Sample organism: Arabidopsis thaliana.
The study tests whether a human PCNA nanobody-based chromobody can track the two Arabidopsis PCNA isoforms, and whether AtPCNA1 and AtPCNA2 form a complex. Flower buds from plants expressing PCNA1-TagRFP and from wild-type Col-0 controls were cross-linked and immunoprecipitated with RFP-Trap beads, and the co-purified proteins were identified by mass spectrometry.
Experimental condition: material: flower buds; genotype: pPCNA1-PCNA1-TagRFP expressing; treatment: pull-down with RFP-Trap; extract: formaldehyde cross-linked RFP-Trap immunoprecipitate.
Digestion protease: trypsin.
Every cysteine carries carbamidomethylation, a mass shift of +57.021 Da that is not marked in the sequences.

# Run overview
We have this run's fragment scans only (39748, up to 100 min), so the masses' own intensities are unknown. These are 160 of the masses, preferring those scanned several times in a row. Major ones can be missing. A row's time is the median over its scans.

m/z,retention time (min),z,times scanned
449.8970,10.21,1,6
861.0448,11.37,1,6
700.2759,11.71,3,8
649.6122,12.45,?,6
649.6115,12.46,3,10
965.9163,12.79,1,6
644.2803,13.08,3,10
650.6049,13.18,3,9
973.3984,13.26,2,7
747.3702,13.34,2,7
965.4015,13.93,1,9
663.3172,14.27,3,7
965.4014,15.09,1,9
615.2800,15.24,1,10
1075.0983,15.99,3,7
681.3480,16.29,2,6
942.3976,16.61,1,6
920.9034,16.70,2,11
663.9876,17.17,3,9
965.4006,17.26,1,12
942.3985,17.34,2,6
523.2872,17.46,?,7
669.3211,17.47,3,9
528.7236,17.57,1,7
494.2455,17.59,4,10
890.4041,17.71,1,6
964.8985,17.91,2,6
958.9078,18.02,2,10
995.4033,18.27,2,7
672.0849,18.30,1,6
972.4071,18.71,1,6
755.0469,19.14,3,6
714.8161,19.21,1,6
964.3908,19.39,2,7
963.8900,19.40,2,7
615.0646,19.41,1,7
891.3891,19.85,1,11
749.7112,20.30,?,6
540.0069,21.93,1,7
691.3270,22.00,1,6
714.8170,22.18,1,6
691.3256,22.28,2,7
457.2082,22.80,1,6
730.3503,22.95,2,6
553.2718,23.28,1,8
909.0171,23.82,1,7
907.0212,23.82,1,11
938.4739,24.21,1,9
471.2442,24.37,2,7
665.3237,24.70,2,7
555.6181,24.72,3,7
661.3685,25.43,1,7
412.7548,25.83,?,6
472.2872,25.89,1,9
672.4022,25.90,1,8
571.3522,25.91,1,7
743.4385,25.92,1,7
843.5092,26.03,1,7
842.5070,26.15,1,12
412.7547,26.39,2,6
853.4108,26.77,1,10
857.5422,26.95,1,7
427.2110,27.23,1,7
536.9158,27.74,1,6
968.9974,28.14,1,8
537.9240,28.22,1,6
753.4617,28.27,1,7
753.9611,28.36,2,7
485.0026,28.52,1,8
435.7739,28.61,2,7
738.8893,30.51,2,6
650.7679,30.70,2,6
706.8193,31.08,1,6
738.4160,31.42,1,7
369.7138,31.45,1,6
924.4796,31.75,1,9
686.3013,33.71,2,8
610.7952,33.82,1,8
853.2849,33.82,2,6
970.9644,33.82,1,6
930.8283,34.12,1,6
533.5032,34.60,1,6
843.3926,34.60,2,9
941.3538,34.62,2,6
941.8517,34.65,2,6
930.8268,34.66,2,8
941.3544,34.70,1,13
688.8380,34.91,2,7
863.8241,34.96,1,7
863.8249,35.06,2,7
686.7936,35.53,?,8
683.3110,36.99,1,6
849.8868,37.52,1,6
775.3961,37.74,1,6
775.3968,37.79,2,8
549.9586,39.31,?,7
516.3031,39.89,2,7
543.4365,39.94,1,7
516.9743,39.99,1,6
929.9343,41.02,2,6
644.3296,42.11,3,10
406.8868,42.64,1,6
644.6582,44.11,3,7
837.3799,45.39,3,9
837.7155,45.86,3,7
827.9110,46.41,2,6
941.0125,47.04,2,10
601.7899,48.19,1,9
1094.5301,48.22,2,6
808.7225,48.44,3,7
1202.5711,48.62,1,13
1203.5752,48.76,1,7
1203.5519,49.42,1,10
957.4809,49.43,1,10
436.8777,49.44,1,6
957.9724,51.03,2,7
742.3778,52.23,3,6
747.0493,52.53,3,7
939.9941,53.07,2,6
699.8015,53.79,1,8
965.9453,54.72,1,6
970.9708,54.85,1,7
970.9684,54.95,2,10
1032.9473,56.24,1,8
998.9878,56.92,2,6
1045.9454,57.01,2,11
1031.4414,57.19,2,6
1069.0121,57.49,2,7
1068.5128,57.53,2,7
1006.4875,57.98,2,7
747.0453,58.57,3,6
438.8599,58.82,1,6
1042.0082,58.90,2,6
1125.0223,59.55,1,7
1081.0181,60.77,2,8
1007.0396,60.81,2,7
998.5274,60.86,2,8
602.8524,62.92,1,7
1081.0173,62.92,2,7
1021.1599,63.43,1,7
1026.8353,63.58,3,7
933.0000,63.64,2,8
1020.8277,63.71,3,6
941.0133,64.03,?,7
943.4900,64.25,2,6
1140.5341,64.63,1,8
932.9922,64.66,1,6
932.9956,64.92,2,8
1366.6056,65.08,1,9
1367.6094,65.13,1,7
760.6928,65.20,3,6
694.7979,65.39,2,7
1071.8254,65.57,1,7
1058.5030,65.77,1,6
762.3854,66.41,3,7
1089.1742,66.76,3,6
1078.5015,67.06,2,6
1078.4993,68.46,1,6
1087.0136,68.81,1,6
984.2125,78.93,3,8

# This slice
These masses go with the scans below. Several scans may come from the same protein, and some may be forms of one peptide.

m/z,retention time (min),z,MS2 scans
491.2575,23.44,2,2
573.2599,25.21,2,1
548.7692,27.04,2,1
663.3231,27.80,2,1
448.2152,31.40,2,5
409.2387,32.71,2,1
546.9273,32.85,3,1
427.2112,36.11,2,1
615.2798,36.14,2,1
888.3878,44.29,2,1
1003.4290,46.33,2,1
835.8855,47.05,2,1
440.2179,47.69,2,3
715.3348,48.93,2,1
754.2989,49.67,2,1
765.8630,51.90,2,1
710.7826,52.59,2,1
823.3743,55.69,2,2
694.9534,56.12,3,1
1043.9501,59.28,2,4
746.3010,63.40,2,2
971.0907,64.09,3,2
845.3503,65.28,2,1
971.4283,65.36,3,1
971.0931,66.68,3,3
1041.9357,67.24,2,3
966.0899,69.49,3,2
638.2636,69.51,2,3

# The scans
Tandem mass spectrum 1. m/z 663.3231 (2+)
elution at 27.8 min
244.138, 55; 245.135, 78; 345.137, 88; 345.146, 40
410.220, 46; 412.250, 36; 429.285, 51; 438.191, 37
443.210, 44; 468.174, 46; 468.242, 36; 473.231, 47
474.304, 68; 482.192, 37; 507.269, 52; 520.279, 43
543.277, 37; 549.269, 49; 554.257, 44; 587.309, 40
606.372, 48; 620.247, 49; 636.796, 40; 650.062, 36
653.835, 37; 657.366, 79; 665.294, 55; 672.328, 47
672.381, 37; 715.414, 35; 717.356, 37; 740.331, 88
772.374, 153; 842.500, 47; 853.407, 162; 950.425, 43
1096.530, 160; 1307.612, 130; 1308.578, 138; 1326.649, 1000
Candidate peptides:
#1 TQDKIADFEMK: secure
Protein: Proliferating cellular nuclear antigen 1 (PCNA, Q9M7Q7) (or a close relative)
Peak assignments: b3 = 345.14; b4 = 473.23; y4 = 554.26; b6 = 657.37; y6 = 740.33; b7 = 772.37; y7 = 853.41; y9 = 1096.53

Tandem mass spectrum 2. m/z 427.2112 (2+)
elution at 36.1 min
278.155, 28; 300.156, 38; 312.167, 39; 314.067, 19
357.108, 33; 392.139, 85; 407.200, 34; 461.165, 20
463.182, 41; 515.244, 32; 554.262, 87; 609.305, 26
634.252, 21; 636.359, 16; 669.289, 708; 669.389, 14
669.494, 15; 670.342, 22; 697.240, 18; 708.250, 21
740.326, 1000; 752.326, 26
Compared with scan 1, this peptide measures about 472.22 Da lighter. Recurring here: scan 1's y4 and y6. Shifted by that mass: scan 1's b7 to 300.16 (b3 here).
Candidate peptides:
#1 IADFEMK: secure
Protein: Proliferating cellular nuclear antigen 1 (PCNA, Q9M7Q7) (or a close relative)
Peak assignments: y2 = 278.16; b3 = 300.16; y3 = 407.20; int. ADFE = 463.18; y4 = 554.26; y5 = 669.29; y6 = 740.33

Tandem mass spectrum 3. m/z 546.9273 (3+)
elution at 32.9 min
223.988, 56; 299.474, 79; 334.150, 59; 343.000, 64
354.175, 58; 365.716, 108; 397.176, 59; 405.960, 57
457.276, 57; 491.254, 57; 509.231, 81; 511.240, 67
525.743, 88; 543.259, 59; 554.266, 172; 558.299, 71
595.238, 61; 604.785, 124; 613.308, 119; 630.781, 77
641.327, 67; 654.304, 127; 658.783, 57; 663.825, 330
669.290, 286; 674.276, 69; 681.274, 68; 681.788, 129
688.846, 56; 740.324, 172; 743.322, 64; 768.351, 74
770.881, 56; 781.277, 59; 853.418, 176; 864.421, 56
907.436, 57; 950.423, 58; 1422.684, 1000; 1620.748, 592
Against scan 1, the neutral mass is about 313.13 Da heavier. The peaks in common include that scan's y4, y6 and y7.
Candidate peptides:
#1 ESPTQDKIADFEMK: probable
Protein: Proliferating cellular nuclear antigen 1 (PCNA, Q9M7Q7) (or a close relative)
Peak assignments: b4-H2O = 397.18; y8^2+ = 491.25; b10^2+ = 543.26; y4 = 554.27; y5 = 669.29; y6 = 740.32; b7-H2O = 768.35; y7 = 853.42; y12 = 1422.68

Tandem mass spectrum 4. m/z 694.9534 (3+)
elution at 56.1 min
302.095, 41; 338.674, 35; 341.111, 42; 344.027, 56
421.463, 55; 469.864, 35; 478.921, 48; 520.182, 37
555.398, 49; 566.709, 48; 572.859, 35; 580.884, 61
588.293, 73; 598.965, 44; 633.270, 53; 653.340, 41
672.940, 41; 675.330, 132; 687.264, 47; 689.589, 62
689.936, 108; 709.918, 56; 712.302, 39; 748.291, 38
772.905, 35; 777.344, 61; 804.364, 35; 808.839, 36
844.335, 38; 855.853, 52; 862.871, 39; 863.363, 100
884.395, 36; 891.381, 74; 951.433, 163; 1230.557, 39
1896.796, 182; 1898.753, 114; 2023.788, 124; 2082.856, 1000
Candidate peptides:
#1 ADDGGDTVTFMFESPTQDK and a sodium ion in place of a proton (+21.982 Da), position not fixed by the fragments: uncertain
Protein: Proliferating cellular nuclear antigen 1 (PCNA, Q9M7Q7), if the peptide is right
Peak assignments: b3 = 302.10; b4-H2O = 341.11; y5 = 588.29; y6 = 675.33; y7 = 804.36; y15^2+ = 862.87; y16^2+ = 891.38; y8 = 951.43; y17 = 1896.80

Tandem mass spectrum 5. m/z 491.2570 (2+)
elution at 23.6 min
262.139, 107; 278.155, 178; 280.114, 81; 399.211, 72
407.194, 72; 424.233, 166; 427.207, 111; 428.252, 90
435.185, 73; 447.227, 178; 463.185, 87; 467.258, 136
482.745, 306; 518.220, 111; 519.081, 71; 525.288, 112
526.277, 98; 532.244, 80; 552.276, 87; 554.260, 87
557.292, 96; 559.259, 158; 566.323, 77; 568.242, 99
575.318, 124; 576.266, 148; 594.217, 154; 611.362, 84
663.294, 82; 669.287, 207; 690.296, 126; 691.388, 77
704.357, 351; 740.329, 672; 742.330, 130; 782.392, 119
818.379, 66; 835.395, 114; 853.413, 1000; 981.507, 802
Compared with scan 2, the neutral mass is about 128.09 Da heavier. Recurring here: scan 2's y2, y3, y4, y5 and y6. Moved by the same mass: that scan's b3 to 428.25 (b4 here).
Candidate peptides:
#1 KIADFEMK: secure
Protein: Proliferating cellular nuclear antigen 1 (PCNA, Q9M7Q7) (or a close relative)
Peak assignments: y2 = 278.16; y3 = 407.19; y7^2+ = 427.21; b4 = 428.25; parent-NH3^2+ = 482.75; y4 = 554.26; b5 = 575.32; y5 = 669.29; b6 = 704.36; y6 = 740.33; b7-NH3 = 818.38; b7 = 835.40; y7 = 853.41; parent = 981.51

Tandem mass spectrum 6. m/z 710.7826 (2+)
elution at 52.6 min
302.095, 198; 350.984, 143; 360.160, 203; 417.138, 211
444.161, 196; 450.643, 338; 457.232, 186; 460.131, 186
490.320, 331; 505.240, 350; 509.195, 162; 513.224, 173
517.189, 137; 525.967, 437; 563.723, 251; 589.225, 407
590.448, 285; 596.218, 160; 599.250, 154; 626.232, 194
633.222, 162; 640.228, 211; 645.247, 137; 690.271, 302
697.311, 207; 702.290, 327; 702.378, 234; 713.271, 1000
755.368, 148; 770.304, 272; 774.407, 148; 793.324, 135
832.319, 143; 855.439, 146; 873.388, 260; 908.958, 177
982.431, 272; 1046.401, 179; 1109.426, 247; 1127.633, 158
Candidate peptides:
#1 ADDGGDTVTFM[Oxidation]FE: uncertain
Protein: Proliferating cellular nuclear antigen 1 (PCNA, Q9M7Q7), if the peptide is right
Peak assignments: b3 = 302.10; y4 = 589.23; y5 = 690.27; b8-H2O = 713.27; b9 = 832.32

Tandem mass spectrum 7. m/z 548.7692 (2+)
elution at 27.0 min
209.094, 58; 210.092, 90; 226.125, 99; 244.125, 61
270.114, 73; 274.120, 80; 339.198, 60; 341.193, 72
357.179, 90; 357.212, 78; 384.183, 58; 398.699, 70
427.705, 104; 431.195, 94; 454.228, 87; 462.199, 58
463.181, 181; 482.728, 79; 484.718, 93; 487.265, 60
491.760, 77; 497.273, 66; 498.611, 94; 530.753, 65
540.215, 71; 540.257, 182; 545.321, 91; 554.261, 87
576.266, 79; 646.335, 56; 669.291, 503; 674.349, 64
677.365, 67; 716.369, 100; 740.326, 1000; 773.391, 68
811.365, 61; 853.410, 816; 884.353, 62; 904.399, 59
Compared with scan 5, this peptide measures about 115.02 Da heavier. The peaks in common include scan 5's y4, y5, y6 and y7.
Candidate peptides:
#1 DKIADFEMK: probable
Protein: Proliferating cellular nuclear antigen 1 (PCNA, Q9M7Q7) (or a close relative)
Peak assignments: b2 = 244.13; b3-H2O = 339.20; b3 = 357.21; int. ADFE = 463.18; parent-NH3^2+ = 540.26; y4 = 554.26; y5 = 669.29; y6 = 740.33; y7 = 853.41

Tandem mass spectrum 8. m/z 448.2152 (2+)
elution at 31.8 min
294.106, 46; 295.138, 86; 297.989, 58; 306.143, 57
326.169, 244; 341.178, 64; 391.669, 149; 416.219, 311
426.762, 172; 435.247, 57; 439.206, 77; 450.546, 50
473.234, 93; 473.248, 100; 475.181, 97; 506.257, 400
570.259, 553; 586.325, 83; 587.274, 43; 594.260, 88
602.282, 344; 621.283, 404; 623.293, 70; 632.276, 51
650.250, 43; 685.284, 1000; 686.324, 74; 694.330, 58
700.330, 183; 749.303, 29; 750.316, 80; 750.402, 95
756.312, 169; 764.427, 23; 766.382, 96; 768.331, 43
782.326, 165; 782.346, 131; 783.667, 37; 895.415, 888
Candidate peptides:
#1 [Delta:H(2)C(2)]-IADFEM[Oxidation]K: probable
Protein: Proliferating cellular nuclear antigen 1 (PCNA, Q9M7Q7) (or a close relative)
Peak assignments: b3 = 326.17; parent-H2O^2+ = 439.21; b4 = 473.23; y4-CH4SO = 506.26; y4 = 570.26; b5 = 602.28; y5-CH4SO = 621.28; y5 = 685.28; b6 = 749.30; y6 = 756.31; parent = 895.42

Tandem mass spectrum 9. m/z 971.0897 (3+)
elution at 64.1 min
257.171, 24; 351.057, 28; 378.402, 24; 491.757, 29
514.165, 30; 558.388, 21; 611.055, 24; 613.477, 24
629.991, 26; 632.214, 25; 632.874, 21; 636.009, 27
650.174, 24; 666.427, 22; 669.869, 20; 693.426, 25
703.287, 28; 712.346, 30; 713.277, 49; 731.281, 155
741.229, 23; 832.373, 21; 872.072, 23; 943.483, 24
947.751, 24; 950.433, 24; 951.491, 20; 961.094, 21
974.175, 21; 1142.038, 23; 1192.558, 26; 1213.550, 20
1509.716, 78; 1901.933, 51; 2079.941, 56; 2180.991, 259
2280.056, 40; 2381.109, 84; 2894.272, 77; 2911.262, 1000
Candidate peptides:
#1 ADDGGDTVTFM[Oxidation]FESPTQDKIADFEMK: uncertain
Protein: Proliferating cellular nuclear antigen 1 (PCNA, Q9M7Q7), if the peptide is right
Peak assignments: b7 = 632.21; a8 = 703.29; b8-H2O = 713.28; b8 = 731.28; y13 = 1509.72; y17 = 2079.94; y18 = 2180.99; y19 = 2280.06; y20 = 2381.11; parent = 2911.26

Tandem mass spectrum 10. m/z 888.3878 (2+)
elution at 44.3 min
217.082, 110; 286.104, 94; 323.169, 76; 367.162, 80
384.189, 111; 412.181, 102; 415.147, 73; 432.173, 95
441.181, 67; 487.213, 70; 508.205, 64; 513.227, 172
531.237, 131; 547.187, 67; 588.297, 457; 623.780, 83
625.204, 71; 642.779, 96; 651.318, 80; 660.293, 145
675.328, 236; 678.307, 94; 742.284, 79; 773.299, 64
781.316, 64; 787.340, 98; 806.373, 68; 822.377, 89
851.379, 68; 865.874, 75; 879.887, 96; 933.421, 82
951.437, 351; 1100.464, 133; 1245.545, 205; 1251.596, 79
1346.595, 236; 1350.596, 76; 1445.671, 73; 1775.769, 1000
Candidate peptides:
#1 GGDTVTFM[Oxidation]FESPTQDK: probable
Protein: Proliferating cellular nuclear antigen 1 (PCNA, Q9M7Q7)
Peak assignments: int. DT = 217.08; b5-H2O = 412.18; b6-H2O = 513.23; b6 = 531.24; y5 = 588.30; b7-H2O = 660.29; y6 = 675.33; b7 = 678.31; y7-NH3 = 787.34; y15-NH3^2+ = 851.38; parent-NH3^2+ = 879.89; y8-H2O = 933.42; y8 = 951.44; y10 = 1245.55; y11 = 1346.60; y12 = 1445.67; parent = 1775.77

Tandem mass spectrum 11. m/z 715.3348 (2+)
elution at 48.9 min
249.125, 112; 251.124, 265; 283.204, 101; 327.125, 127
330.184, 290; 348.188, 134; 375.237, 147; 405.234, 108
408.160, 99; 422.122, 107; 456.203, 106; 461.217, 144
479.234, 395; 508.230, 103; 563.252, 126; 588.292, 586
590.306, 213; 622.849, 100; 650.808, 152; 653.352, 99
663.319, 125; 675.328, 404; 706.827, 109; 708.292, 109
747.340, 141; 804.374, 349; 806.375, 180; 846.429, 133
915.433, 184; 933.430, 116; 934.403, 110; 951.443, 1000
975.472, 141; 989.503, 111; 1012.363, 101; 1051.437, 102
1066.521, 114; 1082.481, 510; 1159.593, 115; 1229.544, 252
Against scan 10, the neutral mass is about 346.11 Da lighter. The peaks in common include that scan's y5, y6 and y8.
Candidate peptides:
#1 VTFMFESPTQDK: secure
Protein: Proliferating cellular nuclear antigen 1 (PCNA, Q9M7Q7) (or a close relative)
Peak assignments: int. TF = 249.13; b3-H2O = 330.18; b3 = 348.19; int. MFE = 408.16; b4-H2O = 461.22; b4 = 479.23; y5 = 588.29; y6 = 675.33; parent-NH3^2+ = 706.83; y7 = 804.37; y8-H2O = 933.43; y8-NH3 = 934.40; y8 = 951.44; y9 = 1082.48; y10 = 1229.54

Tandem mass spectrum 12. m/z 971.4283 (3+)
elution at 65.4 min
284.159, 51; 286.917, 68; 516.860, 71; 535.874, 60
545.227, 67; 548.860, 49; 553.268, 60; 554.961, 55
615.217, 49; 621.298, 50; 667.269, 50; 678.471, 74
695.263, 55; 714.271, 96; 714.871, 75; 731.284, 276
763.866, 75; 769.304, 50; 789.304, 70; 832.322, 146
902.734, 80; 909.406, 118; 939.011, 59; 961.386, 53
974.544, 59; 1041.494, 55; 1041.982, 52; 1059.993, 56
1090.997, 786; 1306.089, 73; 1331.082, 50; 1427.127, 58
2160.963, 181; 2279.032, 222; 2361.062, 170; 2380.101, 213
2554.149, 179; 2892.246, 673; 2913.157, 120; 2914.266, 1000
Candidate peptides:
#1 ADDGGDTVTFMFESPTQDKIADFEM[Oxidation]K at M+1: uncertain
Protein: Proliferating cellular nuclear antigen 1 (PCNA, Q9M7Q7), if the peptide is right
Peak assignments: y5-H2O = 667.27; b8 = 731.28; b9 = 832.32; b10-H2O = 961.39; y18^2+ = 1091.00

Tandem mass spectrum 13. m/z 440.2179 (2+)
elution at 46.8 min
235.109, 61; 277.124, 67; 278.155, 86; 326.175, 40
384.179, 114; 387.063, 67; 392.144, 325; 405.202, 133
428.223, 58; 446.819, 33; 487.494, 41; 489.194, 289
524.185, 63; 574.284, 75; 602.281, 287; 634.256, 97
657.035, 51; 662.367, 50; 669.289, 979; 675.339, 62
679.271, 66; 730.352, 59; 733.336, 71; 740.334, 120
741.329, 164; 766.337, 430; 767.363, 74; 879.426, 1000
Relative to scan 8, this peptide measures about 15.99 Da lighter. Shared peaks include that scan's b3 and b5. Shifted by that mass: that scan's y5 to 669.29, y6 to 740.33.
Candidate peptides:
#1 [Delta:H(2)C(2)]-IADFEMK: probable
Protein: Proliferating cellular nuclear antigen 1 (PCNA, Q9M7Q7) (or a close relative)
Peak assignments: y2 = 278.16; b3 = 326.18; b5 = 602.28; y5 = 669.29; b6 = 733.34; y6 = 740.33

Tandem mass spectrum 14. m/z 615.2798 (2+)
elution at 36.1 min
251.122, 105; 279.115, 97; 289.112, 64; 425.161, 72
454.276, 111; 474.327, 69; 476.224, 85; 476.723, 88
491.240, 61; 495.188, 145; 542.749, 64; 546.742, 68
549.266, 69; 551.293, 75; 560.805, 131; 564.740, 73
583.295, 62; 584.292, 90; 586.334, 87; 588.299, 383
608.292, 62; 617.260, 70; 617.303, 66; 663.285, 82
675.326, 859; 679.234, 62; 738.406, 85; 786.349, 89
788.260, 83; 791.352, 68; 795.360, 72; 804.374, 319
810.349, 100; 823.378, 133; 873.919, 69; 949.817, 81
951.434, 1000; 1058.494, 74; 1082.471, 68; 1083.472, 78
Against scan 11, the neutral mass is about 200.11 Da lighter. The peaks in common include scan 11's y5, y6, y7, y8 and y9.
Candidate peptides:
#1 FMFESPTQDK: secure
Protein: Proliferating cellular nuclear antigen 1 (PCNA, Q9M7Q7) (or a close relative)
Peak assignments: a2 = 251.12; b2 = 279.12; y8^2+ = 476.22; y8^2+ isotope = 476.72; y4 = 491.24; int. MFES = 495.19; y5 = 588.30; y6 = 675.33; y7-H2O = 786.35; y7 = 804.37; y8 = 951.43; y9 = 1082.47; y9 isotope = 1083.47

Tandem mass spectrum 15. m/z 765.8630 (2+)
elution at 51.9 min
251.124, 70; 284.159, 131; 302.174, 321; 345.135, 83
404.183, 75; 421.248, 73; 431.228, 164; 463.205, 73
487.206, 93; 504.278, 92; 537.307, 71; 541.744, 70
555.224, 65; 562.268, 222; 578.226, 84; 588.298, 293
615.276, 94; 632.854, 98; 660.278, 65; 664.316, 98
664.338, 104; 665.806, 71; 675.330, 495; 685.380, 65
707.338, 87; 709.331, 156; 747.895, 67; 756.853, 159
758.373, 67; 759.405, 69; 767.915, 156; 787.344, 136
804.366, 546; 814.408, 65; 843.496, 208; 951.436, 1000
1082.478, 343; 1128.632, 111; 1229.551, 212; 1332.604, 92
Relative to scan 11, the neutral mass is about 101.06 Da heavier. The peaks in common include that scan's y5, y6, y7, y8, y9 and y10.
Candidate peptides:
#1 TVTFMFESPTQDK: secure
Protein: Proliferating cellular nuclear antigen 1 (PCNA, Q9M7Q7) (or a close relative)
Peak assignments: b3-H2O = 284.16; b3 = 302.17; b4-H2O = 431.23; y9^2+ = 541.74; int. FMFE = 555.22; b5-H2O = 562.27; y5 = 588.30; y10^2+ = 615.28; y11^2+ = 665.81; y6 = 675.33; b6-H2O = 709.33; parent-H2O^2+ = 756.85; y7-NH3 = 787.34; y7 = 804.37; y8 = 951.44; y9 = 1082.48; y10 = 1229.55

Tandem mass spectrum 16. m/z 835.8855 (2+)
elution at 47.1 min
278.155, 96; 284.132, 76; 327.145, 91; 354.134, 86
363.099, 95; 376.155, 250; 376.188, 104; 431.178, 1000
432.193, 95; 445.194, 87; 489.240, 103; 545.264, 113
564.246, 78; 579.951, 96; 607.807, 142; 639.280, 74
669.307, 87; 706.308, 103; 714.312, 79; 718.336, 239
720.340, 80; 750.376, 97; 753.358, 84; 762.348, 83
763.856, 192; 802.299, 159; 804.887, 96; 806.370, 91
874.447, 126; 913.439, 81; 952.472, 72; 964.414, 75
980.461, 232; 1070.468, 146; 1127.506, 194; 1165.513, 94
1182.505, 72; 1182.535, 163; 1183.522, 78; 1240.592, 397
Candidate peptides:
#1 LM[Oxidation]DIDSEHLGIPDAE: secure
Protein: Proliferating cellular nuclear antigen 1 (PCNA, Q9M7Q7) (or a close relative)
Peak assignments: b3 = 376.16; y4 = 431.18; int. IDSE = 445.19; b4 = 489.24; b10^2+ = 564.25; b14-H2O^2+ = 753.36; b14^2+ = 762.35; y9 = 980.46; b9 = 1070.47; b10 = 1127.51; y11 = 1182.54; b11 = 1240.59

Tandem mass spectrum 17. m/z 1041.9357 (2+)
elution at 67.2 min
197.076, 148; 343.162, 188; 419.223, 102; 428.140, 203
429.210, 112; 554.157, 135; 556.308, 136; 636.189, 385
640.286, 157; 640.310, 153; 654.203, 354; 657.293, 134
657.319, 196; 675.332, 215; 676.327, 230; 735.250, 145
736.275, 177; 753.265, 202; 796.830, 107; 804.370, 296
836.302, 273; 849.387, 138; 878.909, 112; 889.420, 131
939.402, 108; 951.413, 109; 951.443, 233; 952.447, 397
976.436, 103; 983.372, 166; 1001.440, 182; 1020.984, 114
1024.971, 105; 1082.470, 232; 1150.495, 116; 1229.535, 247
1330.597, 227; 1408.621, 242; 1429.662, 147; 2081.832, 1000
Candidate peptides:
#1 ADDGGDTVTFMFESPTQDK + a sodium ion in place of a proton (+21.982 Da) (site open): uncertain
Protein: Proliferating cellular nuclear antigen 1 (PCNA, Q9M7Q7), if the peptide is right
Peak assignments: b7-H2O = 636.19; b7 = 654.20; y11-NH3^2+ = 657.29; y6-H2O = 657.32; y6 = 675.33; b8-H2O = 735.25; b8 = 753.27; y7 = 804.37; b9-H2O = 836.30; y8 = 951.44; b10-H2O = 983.37; y9 = 1082.47; y10 = 1229.54; y11 = 1330.60; y12 = 1429.66

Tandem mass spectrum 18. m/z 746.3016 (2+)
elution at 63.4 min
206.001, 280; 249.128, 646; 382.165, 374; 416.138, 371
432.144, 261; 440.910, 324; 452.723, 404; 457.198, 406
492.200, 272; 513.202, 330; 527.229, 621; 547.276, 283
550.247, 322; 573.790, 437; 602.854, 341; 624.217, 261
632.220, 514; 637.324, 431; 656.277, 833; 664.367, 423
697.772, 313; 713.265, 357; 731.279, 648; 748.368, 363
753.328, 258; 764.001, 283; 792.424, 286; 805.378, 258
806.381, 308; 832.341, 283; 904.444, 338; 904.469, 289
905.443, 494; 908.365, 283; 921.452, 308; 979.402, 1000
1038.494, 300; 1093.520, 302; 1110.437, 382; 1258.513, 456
Candidate peptides:
#1 ADDGGDTVTFMFES: probable
Protein: Proliferating cellular nuclear antigen 1 (PCNA, Q9M7Q7)
Peak assignments: y3 = 382.17; b5 = 416.14; y4 = 513.20; int. TFMF = 527.23; b7 = 632.22; b8-H2O = 713.27; b8 = 731.28; b9 = 832.34; b10 = 979.40; b11 = 1110.44

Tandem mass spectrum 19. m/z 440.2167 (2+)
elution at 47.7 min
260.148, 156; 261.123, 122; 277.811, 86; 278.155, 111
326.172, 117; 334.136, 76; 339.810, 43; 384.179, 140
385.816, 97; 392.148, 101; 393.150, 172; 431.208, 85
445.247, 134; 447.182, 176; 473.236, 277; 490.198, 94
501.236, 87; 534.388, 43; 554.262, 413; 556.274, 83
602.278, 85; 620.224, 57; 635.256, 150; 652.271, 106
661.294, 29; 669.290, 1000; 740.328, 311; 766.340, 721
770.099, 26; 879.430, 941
Same precursor as scan 13. Recurring here: that scan's b3, b5, y2, y5 and y6.
Candidate peptides:
#1 [Delta:H(2)C(2)]-IADFEMK: probable
Protein: Proliferating cellular nuclear antigen 1 (PCNA, Q9M7Q7) (or a close relative)
Peak assignments: y2-NH3 = 261.12; y2 = 278.16; b3 = 326.17; parent-H2O^2+ = 431.21; a4 = 445.25; b4 = 473.24; y4 = 554.26; b5 = 602.28; y5-NH3 = 652.27; y5 = 669.29; y6 = 740.33; parent = 879.43

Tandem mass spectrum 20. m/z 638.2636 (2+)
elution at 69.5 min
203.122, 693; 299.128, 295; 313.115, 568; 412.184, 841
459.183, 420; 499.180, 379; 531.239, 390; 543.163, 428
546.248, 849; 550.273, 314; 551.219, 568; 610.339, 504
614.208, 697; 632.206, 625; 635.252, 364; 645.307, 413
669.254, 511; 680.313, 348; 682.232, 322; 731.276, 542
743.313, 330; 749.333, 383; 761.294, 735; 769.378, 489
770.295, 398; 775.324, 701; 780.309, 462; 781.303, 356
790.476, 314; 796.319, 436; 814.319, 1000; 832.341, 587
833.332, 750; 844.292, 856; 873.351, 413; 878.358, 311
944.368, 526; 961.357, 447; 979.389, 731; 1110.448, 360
Against scan 18, this peptide measures about 216.08 Da lighter. The peaks in common include scan 18's b7, b8, b9, b10 and b11.
Candidate peptides:
#1 ADDGGDTVTFMF: favoured
Protein: Proliferating cellular nuclear antigen 1 (PCNA, Q9M7Q7), if the peptide is right
Peak assignments: b7-H2O = 614.21; b7 = 632.21; b8 = 731.28; b9-H2O = 814.32; b9 = 832.34; b10 = 979.39; b11 = 1110.45

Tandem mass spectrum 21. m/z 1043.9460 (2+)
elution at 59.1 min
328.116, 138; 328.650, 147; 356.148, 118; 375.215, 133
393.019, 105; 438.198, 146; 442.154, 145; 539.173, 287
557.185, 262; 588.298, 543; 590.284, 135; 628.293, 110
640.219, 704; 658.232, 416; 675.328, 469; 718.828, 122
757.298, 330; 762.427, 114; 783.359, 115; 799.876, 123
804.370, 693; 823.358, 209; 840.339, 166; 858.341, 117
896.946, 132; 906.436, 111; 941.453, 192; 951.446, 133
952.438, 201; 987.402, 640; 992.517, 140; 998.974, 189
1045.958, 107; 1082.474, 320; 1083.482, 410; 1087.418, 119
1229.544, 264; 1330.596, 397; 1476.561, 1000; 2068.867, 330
Compared with scan 15, this peptide measures about 556.17 Da heavier. Recurring here: scan 15's y5, y6, y7, y8, y9 and y10. Moved by the same mass: scan 15's b3 to 858.34 (b9 here).
Candidate peptides:
#1 [Delta:H(2)C(2)]-ADDGGDTVTFMFESPTQDK: probable
Protein: Proliferating cellular nuclear antigen 1 (PCNA, Q9M7Q7)
Peak assignments: b3 = 328.12; b5 = 442.15; b6-H2O = 539.17; b6 = 557.19; y5 = 588.30; b7-H2O = 640.22; b7 = 658.23; y6 = 675.33; b8 = 757.30; y7 = 804.37; y14^2+ = 823.36; b9-H2O = 840.34; b9 = 858.34; y8 = 951.45; b10-H2O = 987.40; y9 = 1082.47; y9 isotope = 1083.48; y10 = 1229.54; y11 = 1330.60

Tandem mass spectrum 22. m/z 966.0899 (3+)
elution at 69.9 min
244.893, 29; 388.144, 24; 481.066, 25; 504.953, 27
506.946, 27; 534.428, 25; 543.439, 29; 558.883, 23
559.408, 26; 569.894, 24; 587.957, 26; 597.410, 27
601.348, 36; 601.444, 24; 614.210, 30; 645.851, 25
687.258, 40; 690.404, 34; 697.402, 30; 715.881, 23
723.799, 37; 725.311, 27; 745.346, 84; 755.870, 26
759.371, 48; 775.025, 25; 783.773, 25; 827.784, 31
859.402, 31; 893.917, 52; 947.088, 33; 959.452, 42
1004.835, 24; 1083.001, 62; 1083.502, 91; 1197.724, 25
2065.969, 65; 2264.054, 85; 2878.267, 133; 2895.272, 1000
Candidate peptides:
#1 ADDGGDTVTFMFESPTQ[Deamidated]DKIADFEMK: outside chance
#2 ADDGGDTVTFMFESPTQDKIADFEMK at M+1: outside chance
The 1 Da shift has two readings: isotope or deamidation.
Protein: Proliferating cellular nuclear antigen 1 (PCNA, Q9M7Q7), if the peptide is right
Peak assignments (best match): b7-H2O = 614.21; y13^2+ = 755.87; y15^2+ = 893.92; y16^2+ = 959.45; y18^2+ = 1083.50

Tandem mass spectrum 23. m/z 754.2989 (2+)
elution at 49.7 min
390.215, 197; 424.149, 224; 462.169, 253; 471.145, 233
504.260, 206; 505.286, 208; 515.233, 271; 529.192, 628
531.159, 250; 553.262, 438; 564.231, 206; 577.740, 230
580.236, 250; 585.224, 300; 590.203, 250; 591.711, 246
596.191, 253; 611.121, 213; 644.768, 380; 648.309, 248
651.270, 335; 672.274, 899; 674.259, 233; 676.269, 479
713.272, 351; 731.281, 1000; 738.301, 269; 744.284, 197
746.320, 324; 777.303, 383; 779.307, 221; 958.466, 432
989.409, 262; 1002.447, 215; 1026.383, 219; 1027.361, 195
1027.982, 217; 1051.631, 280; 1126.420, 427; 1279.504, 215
Compared with scan 18, this peptide measures about 15.99 Da heavier. Shared peaks include scan 18's b8. Shifted by that mass: that scan's b11 to 1126.42, y4 to 529.19.
Candidate peptides:
#1 ADDGGDTVTFM[Oxidation]FES: probable
Protein: Proliferating cellular nuclear antigen 1 (PCNA, Q9M7Q7)
Peak assignments: int. M[Oxidation]FE = 424.15; y4 = 529.19; b6 = 531.16; y5 = 676.27; b8-H2O = 713.27; b8 = 731.28; y6 = 777.30; b11 = 1126.42

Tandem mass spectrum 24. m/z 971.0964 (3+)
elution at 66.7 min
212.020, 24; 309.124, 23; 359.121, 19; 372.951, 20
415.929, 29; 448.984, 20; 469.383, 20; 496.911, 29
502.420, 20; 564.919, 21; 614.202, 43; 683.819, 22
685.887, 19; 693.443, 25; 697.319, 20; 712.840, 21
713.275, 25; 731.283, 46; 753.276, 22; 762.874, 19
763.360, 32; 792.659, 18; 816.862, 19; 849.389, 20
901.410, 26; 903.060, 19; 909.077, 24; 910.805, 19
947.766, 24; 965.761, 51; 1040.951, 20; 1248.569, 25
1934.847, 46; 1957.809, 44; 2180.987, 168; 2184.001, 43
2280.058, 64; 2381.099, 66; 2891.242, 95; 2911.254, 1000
Candidate peptides:
#1 ADDGGDTVTFMFESPTQDKIADFEM[Oxidation]K: probable
Protein: Proliferating cellular nuclear antigen 1 (PCNA, Q9M7Q7)
Peak assignments: b4 = 359.12; b7-H2O = 614.20; b8-H2O = 713.28; b8 = 731.28; y13^2+ = 763.36; y15^2+ = 901.41; y24^3+ = 909.08; y21^2+ = 1248.57; y18 = 2180.99; y19 = 2280.06; y20 = 2381.10; parent = 2911.25

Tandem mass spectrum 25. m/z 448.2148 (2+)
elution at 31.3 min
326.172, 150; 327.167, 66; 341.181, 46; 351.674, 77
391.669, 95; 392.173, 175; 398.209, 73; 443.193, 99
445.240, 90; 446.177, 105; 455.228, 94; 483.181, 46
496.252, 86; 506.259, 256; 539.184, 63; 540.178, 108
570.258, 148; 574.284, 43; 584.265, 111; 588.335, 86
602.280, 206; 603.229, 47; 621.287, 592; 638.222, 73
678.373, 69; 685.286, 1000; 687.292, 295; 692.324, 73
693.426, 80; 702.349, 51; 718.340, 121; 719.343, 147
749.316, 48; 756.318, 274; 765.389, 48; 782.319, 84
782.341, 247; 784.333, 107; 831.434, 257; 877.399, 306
Same precursor as scan 8 and at about the same time. The peaks in common include that scan's b3, b5, b6, y4, y5 and y6.
Candidate peptides:
#1 [Delta:H(2)C(2)]-IADFEM[Oxidation]K: probable
Protein: Proliferating cellular nuclear antigen 1 (PCNA, Q9M7Q7) (or a close relative)
Peak assignments: b3 = 326.17; b4-H2O = 455.23; y4-CH4SO = 506.26; y4 = 570.26; a5 = 574.28; b5-H2O = 584.27; b5 = 602.28; y5-CH4SO = 621.29; y5 = 685.29; y6-CH4SO = 692.32; b6 = 749.32; y6 = 756.32

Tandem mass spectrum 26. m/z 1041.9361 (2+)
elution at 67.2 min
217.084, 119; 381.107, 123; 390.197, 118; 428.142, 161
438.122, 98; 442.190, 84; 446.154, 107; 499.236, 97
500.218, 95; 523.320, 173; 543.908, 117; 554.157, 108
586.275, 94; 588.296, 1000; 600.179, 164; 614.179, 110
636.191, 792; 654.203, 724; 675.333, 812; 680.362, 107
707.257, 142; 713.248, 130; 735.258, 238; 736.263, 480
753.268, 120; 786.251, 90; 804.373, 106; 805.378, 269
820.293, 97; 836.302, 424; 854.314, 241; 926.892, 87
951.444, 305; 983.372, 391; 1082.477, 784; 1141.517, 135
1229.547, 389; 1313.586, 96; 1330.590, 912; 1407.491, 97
Relative to scan 21, this peptide measures about 4.02 Da lighter. Recurring here: that scan's y5, y6, y7, y8, y9, y10 and y11. Shifted by that mass: that scan's b7 to 654.20, b8 to 753.27, b9 to 854.31.
Candidate peptides:
#1 ADDGGDTVTFMFESPTQDK with a sodium ion in place of a proton (+21.982 Da) (unlocalised): probable
Protein: Proliferating cellular nuclear antigen 1 (PCNA, Q9M7Q7)
Peak assignments: int. DT = 217.08; b4 = 381.11; y3 = 390.20; b5 = 438.12; int. PTQD = 442.19; y5 = 588.30; b7-H2O = 636.19; b7 = 654.20; y6 = 675.33; b8-H2O = 735.26; b8 = 753.27; y7 = 804.37; b9-H2O = 836.30; b9 = 854.31; y8 = 951.44; b10-H2O = 983.37; y9 = 1082.48; y10 = 1229.55; y11-NH3 = 1313.59; y11 = 1330.59

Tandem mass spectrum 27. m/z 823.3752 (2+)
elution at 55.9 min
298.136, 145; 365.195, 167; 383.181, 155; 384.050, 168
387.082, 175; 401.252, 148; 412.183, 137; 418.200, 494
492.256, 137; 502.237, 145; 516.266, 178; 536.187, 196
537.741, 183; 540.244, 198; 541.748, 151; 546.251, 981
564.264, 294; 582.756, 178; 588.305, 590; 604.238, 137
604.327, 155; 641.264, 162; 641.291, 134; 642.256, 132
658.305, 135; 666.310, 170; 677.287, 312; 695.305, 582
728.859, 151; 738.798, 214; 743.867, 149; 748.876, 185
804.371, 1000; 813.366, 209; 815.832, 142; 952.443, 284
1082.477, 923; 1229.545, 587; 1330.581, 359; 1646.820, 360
Compared with scan 15, this peptide measures about 115.02 Da heavier. Shared peaks include that scan's y7, y9, y9^2+ and y10.
Candidate peptides:
#1 DTVTFMFESPTQDK: probable
Protein: Proliferating cellular nuclear antigen 1 (PCNA, Q9M7Q7) (or a close relative)
Peak assignments: b3-H2O = 298.14; y9^2+ = 541.75; b5-H2O = 546.25; b5 = 564.26; y6-NH3 = 658.31; b6-H2O = 677.29; b6 = 695.31; y7 = 804.37; y9 = 1082.48; y10 = 1229.55

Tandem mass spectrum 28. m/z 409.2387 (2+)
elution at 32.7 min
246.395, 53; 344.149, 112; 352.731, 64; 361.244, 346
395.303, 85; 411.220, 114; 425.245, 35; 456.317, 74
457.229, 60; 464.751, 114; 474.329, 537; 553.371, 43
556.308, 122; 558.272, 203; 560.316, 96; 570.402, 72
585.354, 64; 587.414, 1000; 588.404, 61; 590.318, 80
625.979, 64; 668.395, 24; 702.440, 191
Candidate peptides:
#1 DDIITIK: secure
Protein: Proliferating cellular nuclear antigen 1 (PCNA, Q9M7Q7) (or a close relative)
Peak assignments: b3 = 344.15; y3 = 361.24; y4-H2O = 456.32; b4 = 457.23; y4 = 474.33; b5 = 558.27; y5 = 587.41; y6 = 702.44

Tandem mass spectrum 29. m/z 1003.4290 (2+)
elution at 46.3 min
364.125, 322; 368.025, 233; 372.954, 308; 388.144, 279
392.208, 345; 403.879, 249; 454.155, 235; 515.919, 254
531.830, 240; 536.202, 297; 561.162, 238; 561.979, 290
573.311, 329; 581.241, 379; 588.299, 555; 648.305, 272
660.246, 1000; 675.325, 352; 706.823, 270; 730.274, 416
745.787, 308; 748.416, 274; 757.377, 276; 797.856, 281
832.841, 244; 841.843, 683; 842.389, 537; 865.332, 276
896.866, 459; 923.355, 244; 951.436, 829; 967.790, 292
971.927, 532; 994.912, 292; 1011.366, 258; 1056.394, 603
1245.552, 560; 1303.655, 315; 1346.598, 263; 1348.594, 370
Against scan 10, this peptide measures about 230.08 Da heavier. Shared peaks include scan 10's y5, y6, y8, y10 and y11.
Candidate peptides:
#1 DDGGDTVTFM[Oxidation]FESPTQDK: favoured
Protein: Proliferating cellular nuclear antigen 1 (PCNA, Q9M7Q7), if the peptide is right
Peak assignments: y5 = 588.30; b7 = 660.25; y6 = 675.33; y8 = 951.44; parent-NH3^2+ = 994.91; y10 = 1245.55; y11 = 1346.60

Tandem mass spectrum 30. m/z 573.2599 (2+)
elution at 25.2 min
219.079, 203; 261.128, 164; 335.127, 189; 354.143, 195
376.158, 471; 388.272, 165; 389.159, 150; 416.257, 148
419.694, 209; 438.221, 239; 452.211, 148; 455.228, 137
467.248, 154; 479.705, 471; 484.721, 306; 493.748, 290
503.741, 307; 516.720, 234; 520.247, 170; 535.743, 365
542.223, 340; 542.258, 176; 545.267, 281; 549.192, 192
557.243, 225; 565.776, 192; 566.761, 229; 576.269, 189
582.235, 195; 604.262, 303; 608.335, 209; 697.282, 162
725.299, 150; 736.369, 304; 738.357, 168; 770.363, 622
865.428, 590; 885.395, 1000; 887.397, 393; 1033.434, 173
Candidate peptides:
#1 LM[Oxidation]DIDSEHLG: secure
Protein: Proliferating cellular nuclear antigen 1 (PCNA, Q9M7Q7) (or a close relative)
Peak assignments: b2 = 261.13; int. SEH = 354.14; b3 = 376.16; y4 = 455.23; y9-CH4SO^2+ = 484.72; y9^2+ = 516.72; b9^2+ = 535.74; y5 = 542.26; a5 = 576.27; b5 = 604.26; y7 = 770.36; y8 = 885.40

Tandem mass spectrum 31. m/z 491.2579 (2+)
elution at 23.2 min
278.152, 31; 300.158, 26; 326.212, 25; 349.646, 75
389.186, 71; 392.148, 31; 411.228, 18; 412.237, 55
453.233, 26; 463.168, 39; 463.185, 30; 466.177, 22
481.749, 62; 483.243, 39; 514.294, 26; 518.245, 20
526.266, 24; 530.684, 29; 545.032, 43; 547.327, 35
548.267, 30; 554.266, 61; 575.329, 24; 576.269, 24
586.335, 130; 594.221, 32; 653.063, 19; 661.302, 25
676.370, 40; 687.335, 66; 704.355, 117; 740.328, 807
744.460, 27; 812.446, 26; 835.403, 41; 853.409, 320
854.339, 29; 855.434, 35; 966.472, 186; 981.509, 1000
Same precursor as scan 5 and at about the same time. The peaks in common include that scan's b5, b6, b7, y2, y4, y6 and y7.
Candidate peptides:
#1 KIADFEMK: secure
Protein: Proliferating cellular nuclear antigen 1 (PCNA, Q9M7Q7) (or a close relative)
Peak assignments: y2 = 278.15; int. IAD = 300.16; y3-H2O = 389.19; int. DFE = 392.15; b4-NH3 = 411.23; int. ADFE = 463.19; a5 = 547.33; y4 = 554.27; b5 = 575.33; a6 = 676.37; b6-NH3 = 687.34; b6 = 704.36; y6 = 740.33; b7 = 835.40; y7 = 853.41; parent = 981.51

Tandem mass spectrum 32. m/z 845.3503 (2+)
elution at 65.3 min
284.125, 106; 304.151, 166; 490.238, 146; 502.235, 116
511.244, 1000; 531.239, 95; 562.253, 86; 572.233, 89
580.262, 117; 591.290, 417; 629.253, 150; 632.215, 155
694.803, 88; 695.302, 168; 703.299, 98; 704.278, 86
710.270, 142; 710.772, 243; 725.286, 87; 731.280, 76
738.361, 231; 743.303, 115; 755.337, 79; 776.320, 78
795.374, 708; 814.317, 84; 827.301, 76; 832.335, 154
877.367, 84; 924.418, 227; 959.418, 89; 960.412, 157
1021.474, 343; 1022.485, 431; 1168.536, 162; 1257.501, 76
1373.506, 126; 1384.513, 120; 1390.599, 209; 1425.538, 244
Compared with scan 18, the neutral mass is about 198.10 Da heavier. Shared peaks include that scan's b7, b8 and b9. Shifted by that mass: that scan's y3 to 580.26 (y5 here).
Candidate peptides:
#1 ADDGGDTVTFMFESPT: probable
Protein: Proliferating cellular nuclear antigen 1 (PCNA, Q9M7Q7)
Peak assignments: y3 = 304.15; y5-H2O = 562.25; y5 = 580.26; b7 = 632.22; b8 = 731.28; b9-H2O = 814.32; b9 = 832.34; y8 = 959.42; b12 = 1257.50

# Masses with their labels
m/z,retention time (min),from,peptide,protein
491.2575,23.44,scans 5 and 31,KIADFEMK,PCNA (or a close relative)
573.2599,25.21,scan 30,LM[Oxidation]DIDSEHLG,PCNA (or a close relative)
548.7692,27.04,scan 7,DKIADFEMK,PCNA (or a close relative)
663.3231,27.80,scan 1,TQDKIADFEMK,PCNA (or a close relative)
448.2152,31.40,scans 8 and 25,[Delta:H(2)C(2)]-IADFEM[Oxidation]K,PCNA (or a close relative)
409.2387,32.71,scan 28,DDIITIK,PCNA (or a close relative)
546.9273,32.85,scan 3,ESPTQDKIADFEMK,PCNA (or a close relative)
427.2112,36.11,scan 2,IADFEMK,PCNA (or a close relative)
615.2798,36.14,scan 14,FMFESPTQDK,PCNA (or a close relative)
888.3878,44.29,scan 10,GGDTVTFM[Oxidation]FESPTQDK,PCNA
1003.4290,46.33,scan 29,DDGGDTVTFM[Oxidation]FESPTQDK (uncertain),"PCNA, if the peptide is right"
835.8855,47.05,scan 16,LM[Oxidation]DIDSEHLGIPDAE,PCNA (or a close relative)
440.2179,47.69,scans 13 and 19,[Delta:H(2)C(2)]-IADFEMK,PCNA (or a close relative)
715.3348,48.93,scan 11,VTFMFESPTQDK,PCNA (or a close relative)
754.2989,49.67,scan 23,ADDGGDTVTFM[Oxidation]FES,PCNA
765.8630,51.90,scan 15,TVTFMFESPTQDK,PCNA (or a close relative)
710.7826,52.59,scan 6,ADDGGDTVTFM[Oxidation]FE (only a guess),"PCNA, if the peptide is right"
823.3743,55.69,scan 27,DTVTFMFESPTQDK,PCNA (or a close relative)
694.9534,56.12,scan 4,"ADDGGDTVTFMFESPTQDK, carrying a sodium ion in place of a proton (+21.982 Da) at an undetermined site (only a guess)","PCNA, if the peptide is right"
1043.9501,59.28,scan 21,[Delta:H(2)C(2)]-ADDGGDTVTFMFESPTQDK,PCNA
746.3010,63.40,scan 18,ADDGGDTVTFMFES,PCNA
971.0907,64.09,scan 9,ADDGGDTVTFM[Oxidation]FESPTQDKIADFEMK (uncertain),"PCNA, if the peptide is right"
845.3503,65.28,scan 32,ADDGGDTVTFMFESPT,PCNA
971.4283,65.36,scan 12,ADDGGDTVTFMFESPTQDKIADFEM[Oxidation]K at M+1 (uncertain),"PCNA, if the peptide is right"
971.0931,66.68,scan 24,ADDGGDTVTFMFESPTQDKIADFEM[Oxidation]K,PCNA
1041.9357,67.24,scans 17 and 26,ADDGGDTVTFMFESPTQDK with a sodium ion in place of a proton (+21.982 Da) (unlocalised),PCNA
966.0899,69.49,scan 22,ADDGGDTVTFMFESPTQ[Deamidated]DKIADFEMK (only a guess),"PCNA, if the peptide is right"
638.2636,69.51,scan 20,ADDGGDTVTFMF (uncertain),"PCNA, if the peptide is right"

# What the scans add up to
- Scans 1, 2, 3, 5, 7, 8, 10, 11, 13, 14, 15, 16, 18, 19, 21, 23, 24, 25, 26, 27, 28, 30, 31 and 32: 17 peptides of Proliferating cellular nuclear antigen 1 (PCNA, Q9M7Q7). These scans cover residues 85-132 of its 263 residues. 12 of the peptides could also come from a close relative. Scans 4, 6, 9, 12, 17, 20, 22 and 29 may belong here too.